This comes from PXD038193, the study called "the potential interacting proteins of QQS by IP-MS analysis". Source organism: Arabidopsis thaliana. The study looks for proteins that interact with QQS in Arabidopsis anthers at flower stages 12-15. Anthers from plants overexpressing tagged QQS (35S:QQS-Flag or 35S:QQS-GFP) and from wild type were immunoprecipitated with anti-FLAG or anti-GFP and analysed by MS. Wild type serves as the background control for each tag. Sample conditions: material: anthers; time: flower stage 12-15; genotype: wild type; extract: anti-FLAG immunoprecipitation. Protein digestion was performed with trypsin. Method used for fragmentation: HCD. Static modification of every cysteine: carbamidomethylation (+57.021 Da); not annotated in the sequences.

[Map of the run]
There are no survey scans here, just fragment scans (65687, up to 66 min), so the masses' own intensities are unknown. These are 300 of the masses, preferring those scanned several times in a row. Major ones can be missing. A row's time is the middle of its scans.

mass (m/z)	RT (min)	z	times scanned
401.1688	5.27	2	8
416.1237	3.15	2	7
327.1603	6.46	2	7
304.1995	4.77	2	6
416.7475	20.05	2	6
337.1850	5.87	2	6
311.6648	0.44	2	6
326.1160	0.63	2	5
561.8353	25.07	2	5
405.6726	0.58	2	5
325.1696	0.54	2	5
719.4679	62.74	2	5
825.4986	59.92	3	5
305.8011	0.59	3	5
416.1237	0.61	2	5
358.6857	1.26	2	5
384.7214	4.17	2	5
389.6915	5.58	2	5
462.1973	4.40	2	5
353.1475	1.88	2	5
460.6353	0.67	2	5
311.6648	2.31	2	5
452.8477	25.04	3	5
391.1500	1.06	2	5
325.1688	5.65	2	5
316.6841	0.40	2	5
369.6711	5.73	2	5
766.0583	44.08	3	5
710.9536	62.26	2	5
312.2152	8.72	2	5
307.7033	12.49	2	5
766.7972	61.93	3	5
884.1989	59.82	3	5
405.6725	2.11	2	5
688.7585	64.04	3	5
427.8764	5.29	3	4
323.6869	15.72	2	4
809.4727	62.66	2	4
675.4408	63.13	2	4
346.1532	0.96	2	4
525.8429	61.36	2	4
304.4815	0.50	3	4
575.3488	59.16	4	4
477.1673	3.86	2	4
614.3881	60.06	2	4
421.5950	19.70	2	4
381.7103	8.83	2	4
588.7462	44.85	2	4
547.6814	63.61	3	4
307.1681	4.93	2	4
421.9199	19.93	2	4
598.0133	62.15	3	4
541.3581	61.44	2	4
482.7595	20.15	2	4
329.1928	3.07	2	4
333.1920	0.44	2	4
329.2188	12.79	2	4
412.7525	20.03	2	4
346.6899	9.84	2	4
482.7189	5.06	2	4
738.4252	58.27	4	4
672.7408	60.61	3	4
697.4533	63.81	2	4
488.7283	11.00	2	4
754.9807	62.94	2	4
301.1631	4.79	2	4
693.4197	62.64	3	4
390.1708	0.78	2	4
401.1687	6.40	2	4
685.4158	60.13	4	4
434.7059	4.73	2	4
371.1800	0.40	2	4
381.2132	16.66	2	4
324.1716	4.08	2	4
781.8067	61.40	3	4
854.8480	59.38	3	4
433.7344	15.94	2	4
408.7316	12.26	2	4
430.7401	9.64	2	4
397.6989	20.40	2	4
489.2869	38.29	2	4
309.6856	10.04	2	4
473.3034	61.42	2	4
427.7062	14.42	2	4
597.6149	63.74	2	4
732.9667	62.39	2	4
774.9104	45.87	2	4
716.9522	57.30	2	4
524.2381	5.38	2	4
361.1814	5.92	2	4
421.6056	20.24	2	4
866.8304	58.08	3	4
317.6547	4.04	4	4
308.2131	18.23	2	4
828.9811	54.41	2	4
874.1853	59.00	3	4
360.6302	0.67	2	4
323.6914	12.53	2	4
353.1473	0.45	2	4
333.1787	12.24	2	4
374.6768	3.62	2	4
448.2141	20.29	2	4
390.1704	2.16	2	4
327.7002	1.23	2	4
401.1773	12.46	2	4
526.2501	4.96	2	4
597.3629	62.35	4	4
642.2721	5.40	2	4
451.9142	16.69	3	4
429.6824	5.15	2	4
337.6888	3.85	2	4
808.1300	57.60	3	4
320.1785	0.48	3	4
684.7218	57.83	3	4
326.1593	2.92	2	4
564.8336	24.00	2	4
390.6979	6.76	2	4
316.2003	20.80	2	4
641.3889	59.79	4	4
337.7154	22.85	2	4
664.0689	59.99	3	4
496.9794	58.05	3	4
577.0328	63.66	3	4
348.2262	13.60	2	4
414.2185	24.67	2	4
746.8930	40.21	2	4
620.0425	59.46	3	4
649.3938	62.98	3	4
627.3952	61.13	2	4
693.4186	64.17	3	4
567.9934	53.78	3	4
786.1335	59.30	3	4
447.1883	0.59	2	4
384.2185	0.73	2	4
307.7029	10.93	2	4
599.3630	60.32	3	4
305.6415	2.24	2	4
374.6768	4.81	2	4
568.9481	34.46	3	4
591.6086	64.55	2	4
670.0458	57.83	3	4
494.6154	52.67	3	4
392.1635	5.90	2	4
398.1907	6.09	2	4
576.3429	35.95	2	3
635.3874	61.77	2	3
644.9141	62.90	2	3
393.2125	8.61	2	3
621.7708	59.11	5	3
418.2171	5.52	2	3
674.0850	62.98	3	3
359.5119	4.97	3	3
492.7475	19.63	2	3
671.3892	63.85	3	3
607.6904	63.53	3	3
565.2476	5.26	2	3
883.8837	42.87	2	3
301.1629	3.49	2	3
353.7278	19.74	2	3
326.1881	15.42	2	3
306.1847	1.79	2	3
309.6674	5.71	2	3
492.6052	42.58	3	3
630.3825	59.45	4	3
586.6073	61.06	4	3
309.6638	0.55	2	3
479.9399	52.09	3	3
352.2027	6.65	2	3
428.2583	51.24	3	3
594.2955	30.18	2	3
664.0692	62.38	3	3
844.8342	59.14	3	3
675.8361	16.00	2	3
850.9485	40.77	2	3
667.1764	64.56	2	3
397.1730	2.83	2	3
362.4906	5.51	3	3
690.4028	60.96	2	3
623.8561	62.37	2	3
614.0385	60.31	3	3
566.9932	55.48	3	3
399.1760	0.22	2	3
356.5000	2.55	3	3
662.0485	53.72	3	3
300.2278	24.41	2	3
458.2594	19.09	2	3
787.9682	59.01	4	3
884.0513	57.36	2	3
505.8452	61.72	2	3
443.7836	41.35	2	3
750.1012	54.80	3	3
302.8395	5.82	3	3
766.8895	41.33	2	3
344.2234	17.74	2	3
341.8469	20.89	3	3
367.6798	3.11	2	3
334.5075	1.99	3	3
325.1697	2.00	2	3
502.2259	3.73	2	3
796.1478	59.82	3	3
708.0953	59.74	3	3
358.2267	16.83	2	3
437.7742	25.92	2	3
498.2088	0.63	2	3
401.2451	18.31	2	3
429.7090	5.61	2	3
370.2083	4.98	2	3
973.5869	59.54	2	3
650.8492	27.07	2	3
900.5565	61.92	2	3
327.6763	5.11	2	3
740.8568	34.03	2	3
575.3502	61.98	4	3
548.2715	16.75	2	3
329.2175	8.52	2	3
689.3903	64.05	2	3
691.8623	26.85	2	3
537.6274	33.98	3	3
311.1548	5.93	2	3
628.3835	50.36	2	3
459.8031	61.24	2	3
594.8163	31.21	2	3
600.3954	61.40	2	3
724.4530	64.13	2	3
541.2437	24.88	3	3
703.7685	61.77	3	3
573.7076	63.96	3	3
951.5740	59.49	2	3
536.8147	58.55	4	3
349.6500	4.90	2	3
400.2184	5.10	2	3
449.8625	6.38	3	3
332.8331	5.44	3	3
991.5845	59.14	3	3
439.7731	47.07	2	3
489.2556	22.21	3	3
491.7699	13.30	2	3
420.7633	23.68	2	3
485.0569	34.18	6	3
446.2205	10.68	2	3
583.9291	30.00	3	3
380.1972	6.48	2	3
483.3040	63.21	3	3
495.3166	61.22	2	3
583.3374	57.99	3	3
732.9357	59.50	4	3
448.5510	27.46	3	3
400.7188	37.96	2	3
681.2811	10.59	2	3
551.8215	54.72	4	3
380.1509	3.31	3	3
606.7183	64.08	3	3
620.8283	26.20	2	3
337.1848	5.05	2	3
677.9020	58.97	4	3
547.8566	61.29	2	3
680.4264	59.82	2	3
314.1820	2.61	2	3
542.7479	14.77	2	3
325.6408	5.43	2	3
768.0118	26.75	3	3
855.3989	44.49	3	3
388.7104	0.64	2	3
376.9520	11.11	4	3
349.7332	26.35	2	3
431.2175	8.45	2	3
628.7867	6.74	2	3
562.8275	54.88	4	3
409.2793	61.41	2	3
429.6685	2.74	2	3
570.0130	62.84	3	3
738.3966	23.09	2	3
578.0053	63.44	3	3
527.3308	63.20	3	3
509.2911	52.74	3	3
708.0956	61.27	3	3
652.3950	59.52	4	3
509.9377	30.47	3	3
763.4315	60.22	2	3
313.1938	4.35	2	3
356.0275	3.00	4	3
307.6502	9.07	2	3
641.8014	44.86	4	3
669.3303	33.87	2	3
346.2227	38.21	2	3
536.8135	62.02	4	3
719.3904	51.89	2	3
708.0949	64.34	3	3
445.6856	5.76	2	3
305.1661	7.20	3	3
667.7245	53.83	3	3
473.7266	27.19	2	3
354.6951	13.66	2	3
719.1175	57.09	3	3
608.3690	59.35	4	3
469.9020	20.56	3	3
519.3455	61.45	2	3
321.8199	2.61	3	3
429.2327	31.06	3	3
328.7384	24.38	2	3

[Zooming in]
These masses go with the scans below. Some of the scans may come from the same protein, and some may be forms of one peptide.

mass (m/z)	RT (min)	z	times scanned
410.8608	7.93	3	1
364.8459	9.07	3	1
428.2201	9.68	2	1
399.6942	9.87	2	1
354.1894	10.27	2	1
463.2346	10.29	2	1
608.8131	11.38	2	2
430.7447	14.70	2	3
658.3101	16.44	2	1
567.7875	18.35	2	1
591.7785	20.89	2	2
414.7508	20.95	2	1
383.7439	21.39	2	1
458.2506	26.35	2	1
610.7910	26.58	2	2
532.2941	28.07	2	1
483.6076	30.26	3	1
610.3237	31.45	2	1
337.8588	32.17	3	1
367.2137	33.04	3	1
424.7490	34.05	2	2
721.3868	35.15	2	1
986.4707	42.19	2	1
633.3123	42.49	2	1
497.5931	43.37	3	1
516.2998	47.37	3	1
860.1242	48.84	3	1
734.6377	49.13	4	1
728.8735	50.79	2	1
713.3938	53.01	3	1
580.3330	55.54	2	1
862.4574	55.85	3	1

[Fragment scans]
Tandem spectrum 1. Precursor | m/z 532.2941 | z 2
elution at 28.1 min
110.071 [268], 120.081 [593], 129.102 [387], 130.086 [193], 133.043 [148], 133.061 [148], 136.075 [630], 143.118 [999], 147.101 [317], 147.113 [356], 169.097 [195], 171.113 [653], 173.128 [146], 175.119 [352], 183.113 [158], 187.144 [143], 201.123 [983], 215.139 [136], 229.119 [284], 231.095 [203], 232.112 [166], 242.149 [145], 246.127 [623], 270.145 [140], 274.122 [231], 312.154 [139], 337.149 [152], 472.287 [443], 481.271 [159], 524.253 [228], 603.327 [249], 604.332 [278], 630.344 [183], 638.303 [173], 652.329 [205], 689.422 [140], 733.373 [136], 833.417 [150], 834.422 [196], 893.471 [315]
Ions assigned: 147.113 [y1] | 652.329 [y6] | 893.471 [y9] | 171.113 [b2] | 242.149 [b3] | 129.102 [y1-H2O] | 130.086 [y1-NH3] | 201.123 [y2-NH3] | 143.118 [a2] | 120.081 [Imm-F]
Peptide call: AVAGLFSAEAK 90%
Source protein: Phospholipid:diacylglycerol acyltransferase 1 (PDAT1, Q9FNA9)

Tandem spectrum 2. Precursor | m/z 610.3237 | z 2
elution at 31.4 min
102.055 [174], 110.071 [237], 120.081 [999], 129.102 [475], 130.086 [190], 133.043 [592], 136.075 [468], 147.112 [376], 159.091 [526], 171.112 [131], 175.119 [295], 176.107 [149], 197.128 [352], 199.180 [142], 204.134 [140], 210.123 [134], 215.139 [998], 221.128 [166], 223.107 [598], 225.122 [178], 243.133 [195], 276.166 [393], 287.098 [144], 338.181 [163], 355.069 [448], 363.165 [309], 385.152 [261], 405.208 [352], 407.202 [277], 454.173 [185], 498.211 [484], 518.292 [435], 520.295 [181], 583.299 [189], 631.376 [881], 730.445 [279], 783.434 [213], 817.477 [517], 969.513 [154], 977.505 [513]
Ions assigned: 175.119 [y1] | 276.166 [y2] | 405.208 [y3] | 518.292 [y4] | 631.376 [y5] | 730.445 [y6] | 817.477 [y7] | 977.505 [y8] | 243.133 [b2] | 225.122 [b2-H2O] | 385.152 [b3-H2O] | 102.055 [a1] | 215.139 [a2] | 133.043 [Imm-C(cam)]
Peptide call: EICSVLIETR 99%
Source protein: Cytochrome P450 86A4 (CYP86A4, Q9LMM1) (or a close relative)

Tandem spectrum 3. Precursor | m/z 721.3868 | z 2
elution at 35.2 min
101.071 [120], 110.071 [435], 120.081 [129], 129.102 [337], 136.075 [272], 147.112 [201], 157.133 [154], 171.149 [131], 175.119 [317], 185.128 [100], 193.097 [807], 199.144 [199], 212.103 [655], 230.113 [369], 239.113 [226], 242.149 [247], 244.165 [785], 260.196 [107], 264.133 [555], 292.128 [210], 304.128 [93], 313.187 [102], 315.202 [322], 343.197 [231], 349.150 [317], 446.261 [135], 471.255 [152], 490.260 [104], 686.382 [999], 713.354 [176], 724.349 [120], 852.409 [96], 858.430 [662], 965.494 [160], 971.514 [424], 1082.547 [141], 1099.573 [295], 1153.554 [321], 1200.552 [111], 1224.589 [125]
Ions assigned: 175.119 [y1] | 490.260 [y4] | 686.382 [y6] | 858.430 [y8] | 971.514 [y9] | 1099.573 [y10] | 230.113 [b3] | 343.197 [b4] | 471.255 [b5] | 1082.547 [y10-NH3] | 212.103 [b3-H2O] | 315.202 [a4] | 313.187 [internal-AIQ] | 101.071 [Imm-Q]
Peptide call: ASAIQIGDPVSIDR 99%
Source protein: Threonine synthase 1, chloroplastic (TS1, Q9S7B5) (or a close relative)

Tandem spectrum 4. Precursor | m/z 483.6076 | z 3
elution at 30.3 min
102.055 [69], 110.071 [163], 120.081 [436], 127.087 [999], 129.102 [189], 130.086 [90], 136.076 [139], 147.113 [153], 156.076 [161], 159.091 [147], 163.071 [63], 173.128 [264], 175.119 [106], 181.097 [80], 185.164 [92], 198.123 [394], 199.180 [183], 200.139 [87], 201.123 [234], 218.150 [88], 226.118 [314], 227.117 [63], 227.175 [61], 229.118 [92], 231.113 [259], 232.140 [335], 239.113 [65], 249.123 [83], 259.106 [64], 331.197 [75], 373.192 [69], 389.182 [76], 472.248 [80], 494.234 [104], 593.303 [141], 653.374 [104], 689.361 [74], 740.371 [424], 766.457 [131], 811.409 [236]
Ions assigned: 147.113 [y1] | 331.197 [y3] | 227.175 [b2] | 129.102 [y1-H2O] | 130.086 [y1-NH3] | 199.180 [a2] | 102.055 [Imm-E] | 110.071 [Imm-H]
Peptide call: IIVEALDHVQPSK 40%; alternatively KANASLAISFVEAK 5%
The fragments do not clearly separate these candidates.
Source protein: Pre-mRNA-processing factor 39-1 (PRP39-1, Q93ZR3), if the peptide is right

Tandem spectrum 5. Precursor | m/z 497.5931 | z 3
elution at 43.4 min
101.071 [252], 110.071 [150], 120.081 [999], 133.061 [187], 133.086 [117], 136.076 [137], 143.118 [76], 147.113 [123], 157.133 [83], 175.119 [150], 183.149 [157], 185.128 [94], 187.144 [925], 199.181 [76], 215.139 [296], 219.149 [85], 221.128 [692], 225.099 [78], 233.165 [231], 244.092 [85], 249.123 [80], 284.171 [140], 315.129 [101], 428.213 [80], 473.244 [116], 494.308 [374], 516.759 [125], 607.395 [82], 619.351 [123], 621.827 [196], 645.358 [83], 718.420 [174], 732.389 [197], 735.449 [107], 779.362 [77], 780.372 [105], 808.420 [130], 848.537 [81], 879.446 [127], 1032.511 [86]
Ions assigned: 175.119 [y1] | 645.358 [y5] | 808.420 [y6] | 473.244 [y7++] | 1032.511 [y8] | 516.759 [y8++] | 621.827 [y10++] | 249.123 [b2] | 221.128 [a2] | 110.071 [Imm-H] | 120.081 [Imm-F] | 136.076 [Imm-Y]
Peptide call: TFPLSHYDLLER 99%
Source protein: Branched-chain-amino-acid aminotransferase-like protein 1 (At3g05190, Q8W0Z7)
Likely co-fragmented peptide: TLIADQLQIPLHK (3+, m/z 497.30): 147.113 [y1] | 215.139 [b2] | 284.171 [y2] | 494.308 [y4] | 607.395 [y5] | 735.449 [y6] | 848.537 [y7]

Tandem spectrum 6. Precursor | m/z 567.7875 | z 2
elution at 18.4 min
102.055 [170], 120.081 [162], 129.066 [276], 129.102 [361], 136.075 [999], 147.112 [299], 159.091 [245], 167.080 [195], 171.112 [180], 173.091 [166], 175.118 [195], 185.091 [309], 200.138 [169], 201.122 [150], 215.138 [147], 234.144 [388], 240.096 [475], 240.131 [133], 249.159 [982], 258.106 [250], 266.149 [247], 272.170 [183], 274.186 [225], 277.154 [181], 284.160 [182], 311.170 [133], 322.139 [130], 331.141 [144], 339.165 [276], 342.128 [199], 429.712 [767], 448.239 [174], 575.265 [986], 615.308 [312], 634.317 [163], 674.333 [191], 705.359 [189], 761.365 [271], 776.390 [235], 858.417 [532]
Ions assigned: 147.112 [y1] | 234.144 [y2] | 575.265 [y5] | 674.333 [y6] | 761.365 [y7] | 858.417 [y8] | 429.712 [y8++] | 277.154 [b2] | 129.102 [y1-H2O] | 249.159 [a2] | 167.080 [internal-PS-H2O] | 185.091 [internal-PS] | 266.149 [internal-PSV-H2O] | 284.160 [internal-PSV] | 342.128 [internal-PED] | 102.055 [Imm-E] | 136.075 [Imm-Y]
Peptide call: LYPSVPEDSK 99%
Source protein: Cytochrome P450 86A4 (CYP86A4, Q9LMM1) (or a close relative)

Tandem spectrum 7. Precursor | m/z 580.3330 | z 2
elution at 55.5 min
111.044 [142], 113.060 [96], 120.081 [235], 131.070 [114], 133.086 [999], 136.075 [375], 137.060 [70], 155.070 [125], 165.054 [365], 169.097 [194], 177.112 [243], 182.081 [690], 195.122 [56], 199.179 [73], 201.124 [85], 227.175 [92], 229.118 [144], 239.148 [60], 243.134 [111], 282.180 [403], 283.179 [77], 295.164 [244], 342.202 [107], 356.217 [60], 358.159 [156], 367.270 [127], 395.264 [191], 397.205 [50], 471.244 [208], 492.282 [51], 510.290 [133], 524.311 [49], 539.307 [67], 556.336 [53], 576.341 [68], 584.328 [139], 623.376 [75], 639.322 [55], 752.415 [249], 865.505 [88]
Ions assigned: 182.081 [y1] | 295.164 [y2] | 576.341 [y5] | 229.118 [b2] | 342.202 [b3] | 471.244 [b4] | 584.328 [b5] | 752.415 [b7] | 865.505 [b8] | 201.124 [a2] | 556.336 [a5] | 282.180 [internal-LPA] | 356.217 [internal-LEL] | 358.159 [internal-DLE] | 395.264 [internal-LPAL] | 136.075 [Imm-Y]
Peptide call: LDLELPALLY 99%
Source protein: ABC transporter F family member 1 (ABCF1, Q9FJH6)

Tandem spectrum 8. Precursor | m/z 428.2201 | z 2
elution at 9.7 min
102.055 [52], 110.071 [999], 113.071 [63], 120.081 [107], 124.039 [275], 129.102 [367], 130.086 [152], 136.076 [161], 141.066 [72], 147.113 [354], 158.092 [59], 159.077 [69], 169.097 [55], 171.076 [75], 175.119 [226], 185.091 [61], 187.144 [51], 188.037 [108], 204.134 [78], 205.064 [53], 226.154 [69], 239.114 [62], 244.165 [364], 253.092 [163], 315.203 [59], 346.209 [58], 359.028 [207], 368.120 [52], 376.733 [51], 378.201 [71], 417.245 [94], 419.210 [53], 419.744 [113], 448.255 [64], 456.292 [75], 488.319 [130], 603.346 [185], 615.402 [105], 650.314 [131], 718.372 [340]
Ions assigned: 175.119 [y1] | 488.319 [y4] | 603.346 [y5] | 718.372 [y6] | 253.092 [b2] | 368.120 [b3] | 158.092 [y1-NH3] | 419.210 [precursor-H2O++] | 110.071 [Imm-H]
Peptide call: HDDLLSR 99%
Source protein: Cytochrome P450 86A4 (CYP86A4, Q9LMM1) (or a close relative)

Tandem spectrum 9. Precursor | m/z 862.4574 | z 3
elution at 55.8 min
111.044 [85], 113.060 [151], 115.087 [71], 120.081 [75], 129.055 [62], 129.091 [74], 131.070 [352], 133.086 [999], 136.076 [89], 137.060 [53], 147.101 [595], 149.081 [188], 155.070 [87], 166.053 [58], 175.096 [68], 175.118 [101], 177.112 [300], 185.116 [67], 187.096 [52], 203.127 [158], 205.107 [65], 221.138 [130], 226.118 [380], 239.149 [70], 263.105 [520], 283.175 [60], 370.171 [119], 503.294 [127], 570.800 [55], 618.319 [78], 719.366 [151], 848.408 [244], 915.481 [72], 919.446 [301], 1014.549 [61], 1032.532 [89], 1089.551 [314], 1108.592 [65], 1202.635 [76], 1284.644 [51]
Ions assigned: 175.118 [y1] | 503.294 [y4] | 618.319 [y5] | 719.366 [y6] | 848.408 [y7] | 919.446 [y8] | 1032.532 [y9] | 1089.551 [y10] | 1202.635 [y11] | 1108.592 [y20++] | 370.171 [b4] | 1284.644 [b12] | 136.076 [Imm-Y]
Peptide call: GSPQPPLTTYLEVIGIAETDNTIR 90%
Source protein: Replication protein A 14 kDa subunit B (RPA3B, Q6NLG7)

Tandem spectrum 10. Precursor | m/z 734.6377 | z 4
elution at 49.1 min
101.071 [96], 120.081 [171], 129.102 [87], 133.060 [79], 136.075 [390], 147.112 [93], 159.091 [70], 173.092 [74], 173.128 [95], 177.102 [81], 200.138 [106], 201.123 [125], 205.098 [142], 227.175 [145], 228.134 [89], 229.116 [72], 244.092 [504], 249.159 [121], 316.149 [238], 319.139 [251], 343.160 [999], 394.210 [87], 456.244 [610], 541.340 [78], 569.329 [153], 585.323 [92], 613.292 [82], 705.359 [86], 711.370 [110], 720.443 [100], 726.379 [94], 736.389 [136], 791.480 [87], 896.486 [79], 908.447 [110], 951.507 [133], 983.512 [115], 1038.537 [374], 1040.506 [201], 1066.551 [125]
Ions assigned: 147.112 [y1] | 613.292 [y5] | 726.379 [y6] | 896.486 [y8] | 983.512 [y9] | 1066.551 [y20++] | 711.370 [y20+++] | 173.092 [b2] | 705.359 [b7] | 129.102 [y1-H2O] | 101.071 [Imm-Q] | 136.075 [Imm-Y]
Peptide call: TAANAIYVPPAQQGTIDLQSGILHAEEK 90%
Source protein: 26S proteasome non-ATPase regulatory subunit 11 homolog (RPN6, Q9LP45)
Likely co-fragmented peptide: GFNISCAGIIVYR (2+, m/z 735.38): 205.098 [b2] | 319.139 [b3] | 720.443 [y6] | 791.480 [y7] | 951.507 [y8] | 1038.537 [y9]

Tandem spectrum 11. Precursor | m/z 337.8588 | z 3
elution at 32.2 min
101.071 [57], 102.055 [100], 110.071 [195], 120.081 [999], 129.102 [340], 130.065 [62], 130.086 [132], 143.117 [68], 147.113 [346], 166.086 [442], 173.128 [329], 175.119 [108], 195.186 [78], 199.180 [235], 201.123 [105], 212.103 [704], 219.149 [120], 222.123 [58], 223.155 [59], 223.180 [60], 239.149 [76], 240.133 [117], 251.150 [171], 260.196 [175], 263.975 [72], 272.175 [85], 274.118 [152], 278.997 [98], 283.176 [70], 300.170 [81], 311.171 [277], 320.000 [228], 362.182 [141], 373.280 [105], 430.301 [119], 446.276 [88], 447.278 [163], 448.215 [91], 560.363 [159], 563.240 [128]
Ions assigned: 166.086 [y1] | 239.149 [b2-H2O] | 240.133 [b2-NH3] | 120.081 [b2-H2O++] | 101.071 [Imm-Q] | 102.055 [Imm-E] | 110.071 [Imm-H]
Peptide call: KQPEIHLF 50%; alternatively HLCLDLLK 25%
The fragments do not clearly separate these candidates.
Source protein: Pre-mRNA-processing factor 39-1 (PRP39-1, Q93ZR3), if the peptide is right

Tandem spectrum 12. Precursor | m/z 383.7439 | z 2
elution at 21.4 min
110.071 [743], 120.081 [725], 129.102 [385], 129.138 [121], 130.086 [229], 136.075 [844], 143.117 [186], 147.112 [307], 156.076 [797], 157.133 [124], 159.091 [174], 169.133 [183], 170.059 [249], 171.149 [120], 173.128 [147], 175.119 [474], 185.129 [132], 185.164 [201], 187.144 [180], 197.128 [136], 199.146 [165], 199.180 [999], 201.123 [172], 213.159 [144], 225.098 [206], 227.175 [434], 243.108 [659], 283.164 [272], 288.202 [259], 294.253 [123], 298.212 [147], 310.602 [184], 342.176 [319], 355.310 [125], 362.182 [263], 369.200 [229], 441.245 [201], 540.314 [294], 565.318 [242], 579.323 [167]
Ions assigned: 156.076 [y1] | 243.108 [y2] | 342.176 [y3] | 441.245 [y4] | 540.314 [y5] | 227.175 [b2] | 225.098 [y2-H2O] | 199.180 [a2] | 298.212 [internal-VVV] | 110.071 [Imm-H]
Peptide call: ILVVVSH 99%
Source protein: ABC transporter F family member 1 (ABCF1, Q9FJH6)

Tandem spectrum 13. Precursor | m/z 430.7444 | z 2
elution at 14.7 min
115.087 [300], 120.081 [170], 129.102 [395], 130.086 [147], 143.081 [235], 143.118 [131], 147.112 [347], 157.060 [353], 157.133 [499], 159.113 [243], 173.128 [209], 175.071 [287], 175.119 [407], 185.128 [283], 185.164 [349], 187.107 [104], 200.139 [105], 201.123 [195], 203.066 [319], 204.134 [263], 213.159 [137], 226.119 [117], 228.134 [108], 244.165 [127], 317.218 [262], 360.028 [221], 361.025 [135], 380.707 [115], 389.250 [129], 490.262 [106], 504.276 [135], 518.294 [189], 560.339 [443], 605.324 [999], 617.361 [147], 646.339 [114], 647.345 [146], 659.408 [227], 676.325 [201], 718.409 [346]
Ions assigned: 175.119 [y1] | 389.250 [y3] | 518.294 [y4] | 605.324 [y5] | 718.409 [y6] | 143.081 [b2] | 115.087 [a2]
Peptide call: AALSETLR 50%; alternatively AAISETLR 50%
Leucine and isoleucine cannot be told apart here.
Source protein: Cytochrome P450 86A4 (CYP86A4, Q9LMM1) (or a close relative)

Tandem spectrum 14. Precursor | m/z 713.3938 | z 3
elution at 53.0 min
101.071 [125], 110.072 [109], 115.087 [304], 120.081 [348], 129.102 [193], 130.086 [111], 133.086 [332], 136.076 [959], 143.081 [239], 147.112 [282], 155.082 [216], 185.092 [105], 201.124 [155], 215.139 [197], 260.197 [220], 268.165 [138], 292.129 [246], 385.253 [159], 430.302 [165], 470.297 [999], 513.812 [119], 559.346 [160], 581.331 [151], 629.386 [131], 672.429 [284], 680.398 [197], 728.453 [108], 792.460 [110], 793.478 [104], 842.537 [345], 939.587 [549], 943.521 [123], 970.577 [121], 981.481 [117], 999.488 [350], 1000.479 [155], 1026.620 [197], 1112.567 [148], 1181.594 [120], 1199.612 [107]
Ions assigned: 147.112 [y1] | 260.197 [y2] | 430.302 [y4] | 559.346 [y5] | 672.429 [y6] | 842.537 [y8] | 939.587 [y9] | 470.297 [y9++] | 1026.620 [y10] | 513.812 [y10++] | 143.081 [b2] | 999.488 [b9] | 1112.567 [b10] | 1199.612 [b11] | 129.102 [y1-H2O] | 130.086 [y1-NH3] | 981.481 [b9-H2O] | 1181.594 [b11-H2O] | 115.087 [a2] | 155.082 [internal-PG] | 185.092 [internal-SP] | 201.124 [internal-IS] | 268.165 [internal-PGL] | 292.129 [internal-YQ] | 581.331 [internal-PGLLEA] | 101.071 [Imm-Q] | 110.072 [Imm-H] | 136.076 [Imm-Y]
Peptide call: AAYQLVHSEISPGLLEAVIK 90%
Source protein: Pre-mRNA-processing factor 39-1 (PRP39-1, Q93ZR3)

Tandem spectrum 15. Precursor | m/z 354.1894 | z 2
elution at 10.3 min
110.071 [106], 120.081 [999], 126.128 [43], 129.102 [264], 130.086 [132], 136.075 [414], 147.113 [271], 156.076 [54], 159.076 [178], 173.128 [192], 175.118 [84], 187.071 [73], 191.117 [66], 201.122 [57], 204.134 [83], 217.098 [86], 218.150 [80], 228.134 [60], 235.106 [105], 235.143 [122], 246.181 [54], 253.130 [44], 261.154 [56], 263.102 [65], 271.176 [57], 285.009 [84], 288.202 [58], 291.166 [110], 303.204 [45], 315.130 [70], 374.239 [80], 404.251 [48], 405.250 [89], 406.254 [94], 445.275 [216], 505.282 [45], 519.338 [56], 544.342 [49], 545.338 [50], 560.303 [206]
Ions assigned: 147.113 [y1] | 246.181 [y2] | 303.204 [y3] | 374.239 [y4] | 445.275 [y5] | 560.303 [y6] | 263.102 [b2] | 129.102 [y1-H2O] | 130.086 [y1-NH3] | 235.106 [a2] | 159.076 [internal-DA-CO] | 187.071 [internal-DA] | 228.134 [internal-AGV] | 315.130 [internal-DAAG] | 120.081 [Imm-F]
Peptide call: FDAAGVK 99%
Source protein: Thioredoxin superfamily protein (At5g65840, Q8L5Y8)

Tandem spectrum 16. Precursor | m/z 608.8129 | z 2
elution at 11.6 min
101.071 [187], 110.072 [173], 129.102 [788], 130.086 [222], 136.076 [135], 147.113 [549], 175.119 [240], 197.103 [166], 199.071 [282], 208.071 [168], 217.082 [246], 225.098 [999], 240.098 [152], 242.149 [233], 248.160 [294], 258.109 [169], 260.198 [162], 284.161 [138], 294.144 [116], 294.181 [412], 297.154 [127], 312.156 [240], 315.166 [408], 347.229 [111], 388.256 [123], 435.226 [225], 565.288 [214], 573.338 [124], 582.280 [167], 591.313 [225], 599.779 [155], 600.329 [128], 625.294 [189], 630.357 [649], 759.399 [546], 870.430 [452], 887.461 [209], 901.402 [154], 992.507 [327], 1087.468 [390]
Ions assigned: 147.113 [y1] | 260.198 [y2] | 388.256 [y3] | 573.338 [y5] | 630.357 [y6] | 759.399 [y7] | 887.461 [y8] | 217.082 [b2] | 129.102 [y1-H2O] | 130.086 [y1-NH3] | 870.430 [y8-NH3] | 435.226 [y8-H2O++] | 199.071 [b2-H2O] | 312.156 [b3-H2O] | 101.071 [Imm-Q]
Peptide call: ESIQEGGQQLK 99%
Source protein: ABA-inducible protein-like (MGN6.21, Q9FHZ4)

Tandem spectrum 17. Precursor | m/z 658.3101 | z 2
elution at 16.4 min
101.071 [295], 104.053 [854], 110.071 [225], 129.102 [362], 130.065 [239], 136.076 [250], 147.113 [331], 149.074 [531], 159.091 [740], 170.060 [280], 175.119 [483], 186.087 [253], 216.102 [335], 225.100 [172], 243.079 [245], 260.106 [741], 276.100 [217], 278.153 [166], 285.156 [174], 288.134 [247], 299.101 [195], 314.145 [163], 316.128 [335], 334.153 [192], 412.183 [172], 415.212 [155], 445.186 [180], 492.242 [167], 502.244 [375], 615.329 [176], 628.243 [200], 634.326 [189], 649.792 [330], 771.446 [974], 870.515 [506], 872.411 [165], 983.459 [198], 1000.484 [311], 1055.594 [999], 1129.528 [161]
Ions assigned: 147.113 [y1] | 278.153 [y2] | 415.212 [y3] | 502.244 [y4] | 615.329 [y5] | 1000.484 [y8] | 1129.528 [y9] | 316.128 [b2] | 129.102 [y1-H2O] | 983.459 [y8-NH3] | 288.134 [a2] | 649.792 [precursor-NH3++] | 101.071 [Imm-Q] | 104.053 [Imm-M] | 110.071 [Imm-H] | 159.091 [Imm-W]
Peptide call: WEQEQISHMK 99%
Source protein: ABC transporter F family member 1 (ABCF1, Q9FJH6)
Likely co-fragmented peptide: MQGQVIGQQAVR (2+, m/z 657.85): 175.119 [y1] | 260.106 [b2] | 445.186 [b4] | 771.446 [y7] | 870.515 [y8] | 1055.594 [y10]

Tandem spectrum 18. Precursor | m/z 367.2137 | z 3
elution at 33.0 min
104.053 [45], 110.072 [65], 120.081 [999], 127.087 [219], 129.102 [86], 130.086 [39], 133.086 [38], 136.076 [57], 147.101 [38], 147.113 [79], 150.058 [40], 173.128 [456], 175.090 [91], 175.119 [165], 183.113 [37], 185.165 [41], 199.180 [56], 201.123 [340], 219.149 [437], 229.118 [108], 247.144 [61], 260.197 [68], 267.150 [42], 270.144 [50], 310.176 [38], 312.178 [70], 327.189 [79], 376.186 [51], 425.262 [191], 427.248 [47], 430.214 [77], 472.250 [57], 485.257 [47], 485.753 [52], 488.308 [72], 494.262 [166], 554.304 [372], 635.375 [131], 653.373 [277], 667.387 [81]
Ions assigned: 175.119 [y1] | 312.178 [y2] | 425.262 [y3] | 554.304 [y4] | 653.373 [y5] | 327.189 [y5++] | 427.248 [y7++] | 247.144 [b2] | 219.149 [a2] | 173.128 [internal-SL-CO] | 183.113 [internal-SL-H2O] | 201.123 [internal-SL] | 229.118 [internal-VE] | 110.072 [Imm-H] | 120.081 [Imm-F]
Peptide call: FVSLVELHR 99%
Source protein: Transport inhibitor response 1-like protein (At5g49980, Q9LTX2)

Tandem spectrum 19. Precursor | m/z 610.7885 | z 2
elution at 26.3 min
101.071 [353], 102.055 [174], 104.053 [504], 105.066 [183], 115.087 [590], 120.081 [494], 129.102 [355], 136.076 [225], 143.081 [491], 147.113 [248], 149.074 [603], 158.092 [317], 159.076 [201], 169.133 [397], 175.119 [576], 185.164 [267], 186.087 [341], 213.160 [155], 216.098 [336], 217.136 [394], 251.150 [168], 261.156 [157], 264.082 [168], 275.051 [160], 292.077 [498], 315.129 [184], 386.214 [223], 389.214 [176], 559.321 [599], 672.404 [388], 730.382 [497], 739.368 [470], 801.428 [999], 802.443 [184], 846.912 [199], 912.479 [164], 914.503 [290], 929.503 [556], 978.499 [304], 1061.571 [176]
Ions assigned: 175.119 [y1] | 389.214 [y3] | 559.321 [y5] | 672.404 [y6] | 929.503 [y8] | 292.077 [b2] | 158.092 [y1-NH3] | 912.479 [y8-NH3] | 264.082 [a2] | 101.071 [Imm-Q] | 102.055 [Imm-E] | 104.053 [Imm-M]
Peptide call: MCQELGLVDR 90%
Source protein: Threonine synthase 1, chloroplastic (TS1, Q9S7B5)

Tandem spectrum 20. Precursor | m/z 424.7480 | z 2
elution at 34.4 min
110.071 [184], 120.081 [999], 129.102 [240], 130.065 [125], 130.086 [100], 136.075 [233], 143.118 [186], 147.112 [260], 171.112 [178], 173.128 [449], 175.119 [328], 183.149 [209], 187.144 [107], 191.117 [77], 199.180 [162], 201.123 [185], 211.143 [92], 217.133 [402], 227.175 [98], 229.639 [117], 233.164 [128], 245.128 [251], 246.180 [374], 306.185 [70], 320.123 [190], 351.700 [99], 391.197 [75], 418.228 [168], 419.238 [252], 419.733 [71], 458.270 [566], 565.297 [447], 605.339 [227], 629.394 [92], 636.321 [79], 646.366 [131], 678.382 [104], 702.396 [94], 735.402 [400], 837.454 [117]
Ions assigned: 147.112 [y1] | 246.180 [y2] | 418.228 [y4] | 565.297 [y5] | 678.382 [y6] | 735.402 [y7] | 171.112 [b2] | 129.102 [y1-H2O] | 130.086 [y1-NH3] | 143.118 [a2] | 320.123 [internal-FGD] | 120.081 [Imm-F]
Peptide call: LGIFGDVK 99%
Source protein: Pre-mRNA-processing factor 39-1 (PRP39-1, Q93ZR3)

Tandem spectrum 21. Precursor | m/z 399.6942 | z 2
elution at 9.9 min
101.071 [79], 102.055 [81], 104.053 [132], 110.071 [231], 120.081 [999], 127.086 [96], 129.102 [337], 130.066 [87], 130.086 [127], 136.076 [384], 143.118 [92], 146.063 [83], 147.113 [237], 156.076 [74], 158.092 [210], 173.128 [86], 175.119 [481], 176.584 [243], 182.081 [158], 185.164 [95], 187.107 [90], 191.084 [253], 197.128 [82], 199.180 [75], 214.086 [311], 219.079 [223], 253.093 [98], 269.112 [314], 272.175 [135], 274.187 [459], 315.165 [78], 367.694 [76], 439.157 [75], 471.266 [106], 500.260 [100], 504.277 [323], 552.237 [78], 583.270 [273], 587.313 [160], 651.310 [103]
Ions assigned: -
Peptide call: none found

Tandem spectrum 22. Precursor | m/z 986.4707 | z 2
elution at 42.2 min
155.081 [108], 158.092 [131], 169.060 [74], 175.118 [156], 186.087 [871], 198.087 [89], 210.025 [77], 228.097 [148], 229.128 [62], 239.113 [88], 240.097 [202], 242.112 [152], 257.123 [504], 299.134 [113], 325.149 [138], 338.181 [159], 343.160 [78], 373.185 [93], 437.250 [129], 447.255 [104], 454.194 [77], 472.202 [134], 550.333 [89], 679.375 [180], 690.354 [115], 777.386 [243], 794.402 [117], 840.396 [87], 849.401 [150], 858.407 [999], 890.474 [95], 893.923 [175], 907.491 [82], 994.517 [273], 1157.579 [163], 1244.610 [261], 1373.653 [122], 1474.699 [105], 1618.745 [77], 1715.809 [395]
Ions assigned: 175.118 [y1] | 338.181 [y2] | 437.250 [y3] | 550.333 [y4] | 679.375 [y5] | 794.402 [y6] | 907.491 [y7] | 994.517 [y8] | 1157.579 [y9] | 1244.610 [y10] | 1373.653 [y11] | 1474.699 [y12] | 1618.745 [y14] | 1715.809 [y15] | 858.407 [y15++] | 893.923 [y16++] | 186.087 [b2] | 257.123 [b3] | 849.401 [y15-H2O++] | 169.060 [b2-NH3] | 239.113 [b3-H2O] | 240.097 [b3-NH3] | 158.092 [a2] | 229.128 [a3] | 155.081 [internal-PG] | 242.112 [internal-PGS] | 343.160 [internal-PGST] | 472.202 [internal-PGSTE]
Peptide call: NAAPGSTESYSLDEIVYR 99%
Source protein: Threonine synthase 1, chloroplastic (TS1, Q9S7B5)

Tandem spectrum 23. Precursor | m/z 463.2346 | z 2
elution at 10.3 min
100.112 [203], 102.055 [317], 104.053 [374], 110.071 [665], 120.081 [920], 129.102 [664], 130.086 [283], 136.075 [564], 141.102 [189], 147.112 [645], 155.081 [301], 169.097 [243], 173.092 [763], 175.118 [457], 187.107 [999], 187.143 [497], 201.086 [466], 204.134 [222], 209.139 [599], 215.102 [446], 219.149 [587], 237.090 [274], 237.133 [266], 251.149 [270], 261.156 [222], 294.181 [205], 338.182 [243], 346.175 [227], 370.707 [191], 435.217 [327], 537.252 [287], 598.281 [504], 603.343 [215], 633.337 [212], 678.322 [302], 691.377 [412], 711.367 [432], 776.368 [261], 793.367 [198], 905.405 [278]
Ions assigned: 147.112 [y1] | 435.217 [y5] | 598.281 [y6] | 711.367 [y7] | 215.102 [b2] | 129.102 [y1-H2O] | 130.086 [y1-NH3] | 187.107 [a2] | 136.075 [Imm-Y]
Peptide call: DVIYGSGSK 99%
Source protein: Branched-chain-amino-acid aminotransferase-like protein 1 (At3g05190, Q8W0Z7)

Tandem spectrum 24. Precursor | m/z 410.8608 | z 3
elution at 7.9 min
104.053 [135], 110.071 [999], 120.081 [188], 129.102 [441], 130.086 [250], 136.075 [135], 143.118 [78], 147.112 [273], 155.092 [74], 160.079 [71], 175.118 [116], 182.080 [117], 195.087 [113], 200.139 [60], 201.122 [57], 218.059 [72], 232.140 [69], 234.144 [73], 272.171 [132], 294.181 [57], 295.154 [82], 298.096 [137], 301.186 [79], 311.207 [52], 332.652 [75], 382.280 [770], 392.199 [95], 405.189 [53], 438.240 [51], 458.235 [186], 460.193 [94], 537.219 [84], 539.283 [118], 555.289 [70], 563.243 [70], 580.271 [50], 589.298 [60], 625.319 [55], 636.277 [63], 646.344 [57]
Ions assigned: 147.112 [y1] | 294.181 [y2] | 438.240 [y4] | 539.283 [y5] | 298.096 [b2] | 129.102 [y1-H2O] | 130.086 [y1-NH3] | 458.235 [y9-H2O++] | 537.219 [b5-H2O] | 460.193 [b9-H2O++] | 405.189 [precursor-NH3+++] | 201.122 [internal-IS] | 218.059 [internal-CG] | 110.071 [Imm-H] | 120.081 [Imm-F]
Peptide call: HCGISHTGSFK 99%
Source protein: Threonine synthase 1, chloroplastic (TS1, Q9S7B5) (or a close relative)

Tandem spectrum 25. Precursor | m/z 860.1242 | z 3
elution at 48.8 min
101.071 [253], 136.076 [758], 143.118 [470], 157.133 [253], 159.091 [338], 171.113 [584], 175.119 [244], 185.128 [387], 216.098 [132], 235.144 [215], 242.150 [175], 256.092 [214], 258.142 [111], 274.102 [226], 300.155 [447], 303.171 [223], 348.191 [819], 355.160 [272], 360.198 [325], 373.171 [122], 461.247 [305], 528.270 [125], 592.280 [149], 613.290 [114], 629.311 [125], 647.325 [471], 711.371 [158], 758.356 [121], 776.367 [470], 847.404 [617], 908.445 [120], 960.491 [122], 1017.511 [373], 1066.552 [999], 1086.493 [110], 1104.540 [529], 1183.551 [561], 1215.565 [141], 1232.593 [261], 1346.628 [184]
Compared with scan 10, this peptide measures about 357.17 Da lighter. The peaks in common include that scan's y5 and y20++. Moved by the same mass: that scan's b7 to 348.191 (b3 here).
Ions assigned: 613.290 [y5] | 1066.552 [y20++] | 185.128 [b2] | 348.191 [b3] | 258.142 [y2-H2O] | 960.491 [y18-H2O++] | 157.133 [a2] | 101.071 [Imm-Q] | 136.076 [Imm-Y]
Peptide call: AIYVPPAQQGTIDLQSGILHAEEK 60%
Source protein: 26S proteasome non-ATPase regulatory subunit 11 homolog (RPN6, Q9LP45), if the peptide is right

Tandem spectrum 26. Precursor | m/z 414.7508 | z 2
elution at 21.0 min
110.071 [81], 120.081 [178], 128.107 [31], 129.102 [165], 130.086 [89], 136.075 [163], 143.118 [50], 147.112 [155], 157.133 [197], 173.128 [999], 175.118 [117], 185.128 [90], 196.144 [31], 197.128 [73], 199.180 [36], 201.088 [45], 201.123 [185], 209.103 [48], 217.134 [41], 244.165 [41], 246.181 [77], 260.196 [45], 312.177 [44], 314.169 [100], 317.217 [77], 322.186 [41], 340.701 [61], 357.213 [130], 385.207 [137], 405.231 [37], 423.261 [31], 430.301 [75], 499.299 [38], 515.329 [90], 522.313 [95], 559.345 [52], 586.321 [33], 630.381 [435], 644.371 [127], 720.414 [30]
Ions assigned: 175.118 [y1] | 515.329 [y5] | 644.371 [y6] | 185.128 [b2] | 314.169 [b3] | 157.133 [a2]
Peptide call: ALEGLVAR 90%
Source protein: Transport inhibitor response 1-like protein (At5g49980, Q9LTX2)

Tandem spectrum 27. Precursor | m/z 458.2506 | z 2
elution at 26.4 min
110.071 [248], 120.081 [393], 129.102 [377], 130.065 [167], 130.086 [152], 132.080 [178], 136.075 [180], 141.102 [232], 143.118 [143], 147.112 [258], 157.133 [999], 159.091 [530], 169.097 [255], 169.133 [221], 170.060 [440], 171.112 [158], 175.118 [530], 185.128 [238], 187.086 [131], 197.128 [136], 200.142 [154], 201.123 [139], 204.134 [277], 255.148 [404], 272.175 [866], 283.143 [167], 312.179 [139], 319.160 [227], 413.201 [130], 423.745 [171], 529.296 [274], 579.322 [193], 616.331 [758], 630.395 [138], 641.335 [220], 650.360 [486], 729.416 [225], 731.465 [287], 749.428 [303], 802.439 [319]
Ions assigned: 147.112 [y1] | 204.134 [y2] | 319.160 [y3] | 529.296 [y5] | 616.331 [y6] | 729.416 [y7] | 129.102 [y1-H2O] | 130.086 [y1-NH3] | 579.322 [b5-H2O] | 272.175 [a2] | 413.201 [internal-SPID] | 159.091 [Imm-W]
Peptide call: WISPIDGK 99%
Source protein: Cytochrome P450 86A4 (CYP86A4, Q9LMM1)

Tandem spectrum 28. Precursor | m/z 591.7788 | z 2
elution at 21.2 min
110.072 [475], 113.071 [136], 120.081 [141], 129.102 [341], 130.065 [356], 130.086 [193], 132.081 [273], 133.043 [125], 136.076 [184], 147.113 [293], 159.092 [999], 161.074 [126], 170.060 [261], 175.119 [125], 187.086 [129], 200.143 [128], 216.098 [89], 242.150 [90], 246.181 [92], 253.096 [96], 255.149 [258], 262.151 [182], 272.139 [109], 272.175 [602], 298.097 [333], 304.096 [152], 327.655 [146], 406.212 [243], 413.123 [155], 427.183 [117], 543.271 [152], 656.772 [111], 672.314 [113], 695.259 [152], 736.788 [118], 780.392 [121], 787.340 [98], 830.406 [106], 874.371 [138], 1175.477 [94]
Ions assigned: 147.113 [y1] | 780.392 [y7] | 304.096 [b3] | 129.102 [y1-H2O] | 130.086 [y1-NH3] | 161.074 [a2] | 133.043 [Imm-C(cam)]
Peptide call: GMDVCISTTAK 90%
Source protein: Large ribosomal subunit protein uL5c (RPL5, O04603)
Likely co-fragmented peptide: WICHDWSDEHCVK (3+, m/z 591.25): 246.181 [y2] | 406.212 [y3] | 543.271 [y4] | 672.314 [y5] | 787.340 [y6] | 874.371 [y7] | 1175.477 [y9]

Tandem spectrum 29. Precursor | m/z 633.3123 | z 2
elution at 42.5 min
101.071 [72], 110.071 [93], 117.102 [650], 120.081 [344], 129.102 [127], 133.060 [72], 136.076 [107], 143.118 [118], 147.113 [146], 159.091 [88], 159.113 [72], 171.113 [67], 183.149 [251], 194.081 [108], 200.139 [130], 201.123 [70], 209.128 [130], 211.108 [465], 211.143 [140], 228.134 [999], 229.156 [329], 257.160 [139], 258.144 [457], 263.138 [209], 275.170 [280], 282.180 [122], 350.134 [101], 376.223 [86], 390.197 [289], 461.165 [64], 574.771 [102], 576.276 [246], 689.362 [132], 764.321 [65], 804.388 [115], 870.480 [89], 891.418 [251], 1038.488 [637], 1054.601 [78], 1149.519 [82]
Ions assigned: 147.113 [y1] | 275.170 [y2] | 390.197 [y3] | 576.276 [y4] | 689.362 [y5] | 804.388 [y6] | 891.418 [y7] | 1038.488 [y8] | 228.134 [b2] | 129.102 [y1-H2O] | 257.160 [y2-H2O] | 258.144 [y2-NH3] | 1149.519 [y9-NH3] | 574.771 [y9-H2O++] | 211.108 [b2-NH3] | 200.139 [a2] | 350.134 [internal-FSD] | 101.071 [Imm-Q] | 120.081 [Imm-F] | 159.091 [Imm-W]
Peptide call: VQFSDLWDQK 99%
Source protein: Thioredoxin superfamily protein (At5g65840, Q8L5Y8)

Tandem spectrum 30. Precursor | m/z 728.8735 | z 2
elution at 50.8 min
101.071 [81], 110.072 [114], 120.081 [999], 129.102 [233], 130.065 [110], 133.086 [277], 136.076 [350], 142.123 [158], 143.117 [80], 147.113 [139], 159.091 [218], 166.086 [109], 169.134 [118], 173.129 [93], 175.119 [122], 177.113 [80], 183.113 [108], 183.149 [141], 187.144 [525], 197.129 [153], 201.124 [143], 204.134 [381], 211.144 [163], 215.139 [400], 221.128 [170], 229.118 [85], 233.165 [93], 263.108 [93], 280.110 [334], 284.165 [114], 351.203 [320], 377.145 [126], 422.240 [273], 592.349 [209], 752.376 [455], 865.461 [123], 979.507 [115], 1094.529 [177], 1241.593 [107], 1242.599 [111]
Ions assigned: 147.113 [y1] | 204.134 [y2] | 351.203 [y3] | 422.240 [y4] | 592.349 [y6] | 752.376 [y7] | 865.461 [y8] | 979.507 [y9] | 1094.529 [y10] | 1241.593 [y11] | 215.139 [b2] | 129.102 [y1-H2O] | 197.129 [b2-H2O] | 187.144 [a2] | 377.145 [internal-FDN] | 120.081 [Imm-F] | 1242.599 [y11 iso1]
Peptide call: LTFDNICGLAFGK picked at isotope +1 99%
Source protein: Cytochrome P450 86A4 (CYP86A4, Q9LMM1) (or a close relative)

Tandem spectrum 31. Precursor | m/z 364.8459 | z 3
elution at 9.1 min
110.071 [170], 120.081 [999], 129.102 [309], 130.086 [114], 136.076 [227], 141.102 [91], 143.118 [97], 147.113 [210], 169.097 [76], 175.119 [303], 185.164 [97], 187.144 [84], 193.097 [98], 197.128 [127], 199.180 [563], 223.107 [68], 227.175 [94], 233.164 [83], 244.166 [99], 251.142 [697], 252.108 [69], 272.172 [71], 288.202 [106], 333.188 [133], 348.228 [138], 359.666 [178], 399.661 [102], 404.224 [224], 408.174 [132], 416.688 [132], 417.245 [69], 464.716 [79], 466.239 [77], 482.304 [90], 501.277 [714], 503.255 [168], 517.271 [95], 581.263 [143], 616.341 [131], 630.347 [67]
Ions assigned: 175.119 [y1] | 466.239 [y3] | 581.263 [y4] | 359.666 [y5++] | 416.688 [y6++] | 408.174 [y6-NH3++] | 464.716 [y7-NH3++] | 233.164 [a2] | 110.071 [Imm-H] | 120.081 [Imm-F] | 136.076 [Imm-Y]
Peptide call: FINHDQYR 99%
Source protein: Cytochrome P450 86A4 (CYP86A4, Q9LMM1)

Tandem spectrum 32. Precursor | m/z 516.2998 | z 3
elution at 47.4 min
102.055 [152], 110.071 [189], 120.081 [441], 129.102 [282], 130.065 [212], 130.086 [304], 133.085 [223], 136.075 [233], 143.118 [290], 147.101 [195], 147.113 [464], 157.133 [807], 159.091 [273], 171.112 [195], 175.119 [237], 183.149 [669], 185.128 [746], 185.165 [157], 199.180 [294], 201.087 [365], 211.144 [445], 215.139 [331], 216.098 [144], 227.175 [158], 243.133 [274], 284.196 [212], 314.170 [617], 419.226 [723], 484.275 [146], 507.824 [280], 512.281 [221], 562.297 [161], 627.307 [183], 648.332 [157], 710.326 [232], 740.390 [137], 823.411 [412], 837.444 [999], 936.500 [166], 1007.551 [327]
Ions assigned: 147.113 [y1] | 512.281 [y4] | 627.307 [y5] | 740.390 [y6] | 837.444 [y7] | 419.226 [y7++] | 1007.551 [y9] | 185.128 [b2] | 314.170 [b3] | 129.102 [y1-H2O] | 130.086 [y1-NH3] | 157.133 [a2] | 143.118 [internal-IG-CO] | 171.112 [internal-IG] | 183.149 [internal-LP-CO] | 199.180 [internal-LI-CO] | 201.087 [internal-AE] | 211.144 [internal-LP] | 215.139 [internal-EL-CO] | 227.175 [internal-LI] | 243.133 [internal-EL] | 284.196 [internal-LIG] | 562.297 [internal-PLDHV] | 102.055 [Imm-E] | 110.071 [Imm-H]
Peptide call: IAELIGLPLDHVEK 99%
Source protein: 26S proteasome non-ATPase regulatory subunit 11 homolog (RPN6, Q9LP45)

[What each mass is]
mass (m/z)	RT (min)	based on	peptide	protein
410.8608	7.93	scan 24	HCGISHTGSFK	TS1 (or a close relative)
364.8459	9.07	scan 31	FINHDQYR	CYP86A4
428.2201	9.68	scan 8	HDDLLSR	CYP86A4 (or a close relative)
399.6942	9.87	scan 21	no label	-
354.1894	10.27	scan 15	FDAAGVK	Thioredoxin superfamily protein (Q8L5Y8)
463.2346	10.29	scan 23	DVIYGSGSK	At3g05190
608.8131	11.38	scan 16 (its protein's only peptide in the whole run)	ESIQEGGQQLK	MGN6.21 (rests on one peptide)
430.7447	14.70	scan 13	AALSETLR (I or L uncertain)	CYP86A4 (or a close relative)
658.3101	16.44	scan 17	WEQEQISHMK	ABCF1
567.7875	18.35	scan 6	LYPSVPEDSK	CYP86A4 (or a close relative)
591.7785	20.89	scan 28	GMDVCISTTAK	RPL5
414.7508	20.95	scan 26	ALEGLVAR	At5g49980
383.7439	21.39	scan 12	ILVVVSH	ABCF1
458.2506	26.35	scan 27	WISPIDGK	CYP86A4
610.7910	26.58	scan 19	MCQELGLVDR	TS1
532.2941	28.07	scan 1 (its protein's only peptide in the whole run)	AVAGLFSAEAK	PDAT1 (rests on one peptide)
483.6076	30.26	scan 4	IIVEALDHVQPSK (only a guess)	PRP39-1, if the peptide is right
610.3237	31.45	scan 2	EICSVLIETR	CYP86A4 (or a close relative)
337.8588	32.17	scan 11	KQPEIHLF (only a guess)	PRP39-1, if the peptide is right
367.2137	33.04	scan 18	FVSLVELHR	At5g49980
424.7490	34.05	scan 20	LGIFGDVK	PRP39-1
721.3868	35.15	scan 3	ASAIQIGDPVSIDR	TS1 (or a close relative)
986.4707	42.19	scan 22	NAAPGSTESYSLDEIVYR	TS1
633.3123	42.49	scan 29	VQFSDLWDQK	Thioredoxin superfamily protein (Q8L5Y8)
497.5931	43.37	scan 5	TFPLSHYDLLER	At3g05190
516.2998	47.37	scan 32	IAELIGLPLDHVEK	RPN6
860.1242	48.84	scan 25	AIYVPPAQQGTIDLQSGILHAEEK (uncertain)	RPN6, if the peptide is right
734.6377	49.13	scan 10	TAANAIYVPPAQQGTIDLQSGILHAEEK	RPN6
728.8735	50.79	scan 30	LTFDNICGLAFGK picked at isotope +1	CYP86A4 (or a close relative)
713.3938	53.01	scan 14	AAYQLVHSEISPGLLEAVIK	PRP39-1
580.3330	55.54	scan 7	LDLELPALLY	ABCF1
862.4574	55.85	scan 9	GSPQPPLTTYLEVIGIAETDNTIR	RPA3B

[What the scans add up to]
- Scans 2, 6, 8, 13, 27, 30 and 31: 7 peptides of Cytochrome P450 86A4 (CYP86A4, Q9LMM1). These scans cover residues 182-194, 278-284, 337-346, 372-389 and 435-450 of its 554 residues. 5 of the peptides could also come from a close relative.
- Scans 3, 19, 22 and 24: 4 peptides of Threonine synthase 1, chloroplastic (TS1, Q9S7B5). These scans cover residues 87-104, 193-203, 349-358 and 394-407 of its 526 residues. 2 of the peptides could also come from a close relative.
- Scans 5 and 23: 2 peptides of Branched-chain-amino-acid aminotransferase-like protein 1 (At3g05190, Q8W0Z7). These scans cover residues 69-77 and 215-226 of its 555 residues.
- Scans 7, 12 and 17: 3 peptides of ABC transporter F family member 1 (ABCF1, Q9FJH6). These scans cover residues 261-267, 314-323 and 456-465 of its 595 residues.
- Scans 10 and 32: 2 peptides of 26S proteasome non-ATPase regulatory subunit 11 homolog (RPN6, Q9LP45). These scans cover residues 192-219 and 346-359 of its 419 residues. Scan 25 may belong here too.
- Scans 14 and 20: 2 peptides of Pre-mRNA-processing factor 39-1 (PRP39-1, Q93ZR3). These scans cover residues 451-470 and 596-603 of its 768 residues. Scans 4 and 11 may belong here too.
- Scans 15 and 29: 2 peptides of Thioredoxin superfamily protein (At5g65840, Q8L5Y8). These scans cover residues 105-114 and 145-151 of its 275 residues.
- Scans 18 and 26: 2 peptides of Transport inhibitor response 1-like protein (At5g49980, Q9LTX2). These scans cover residues 247-254 and 266-274 of its 619 residues.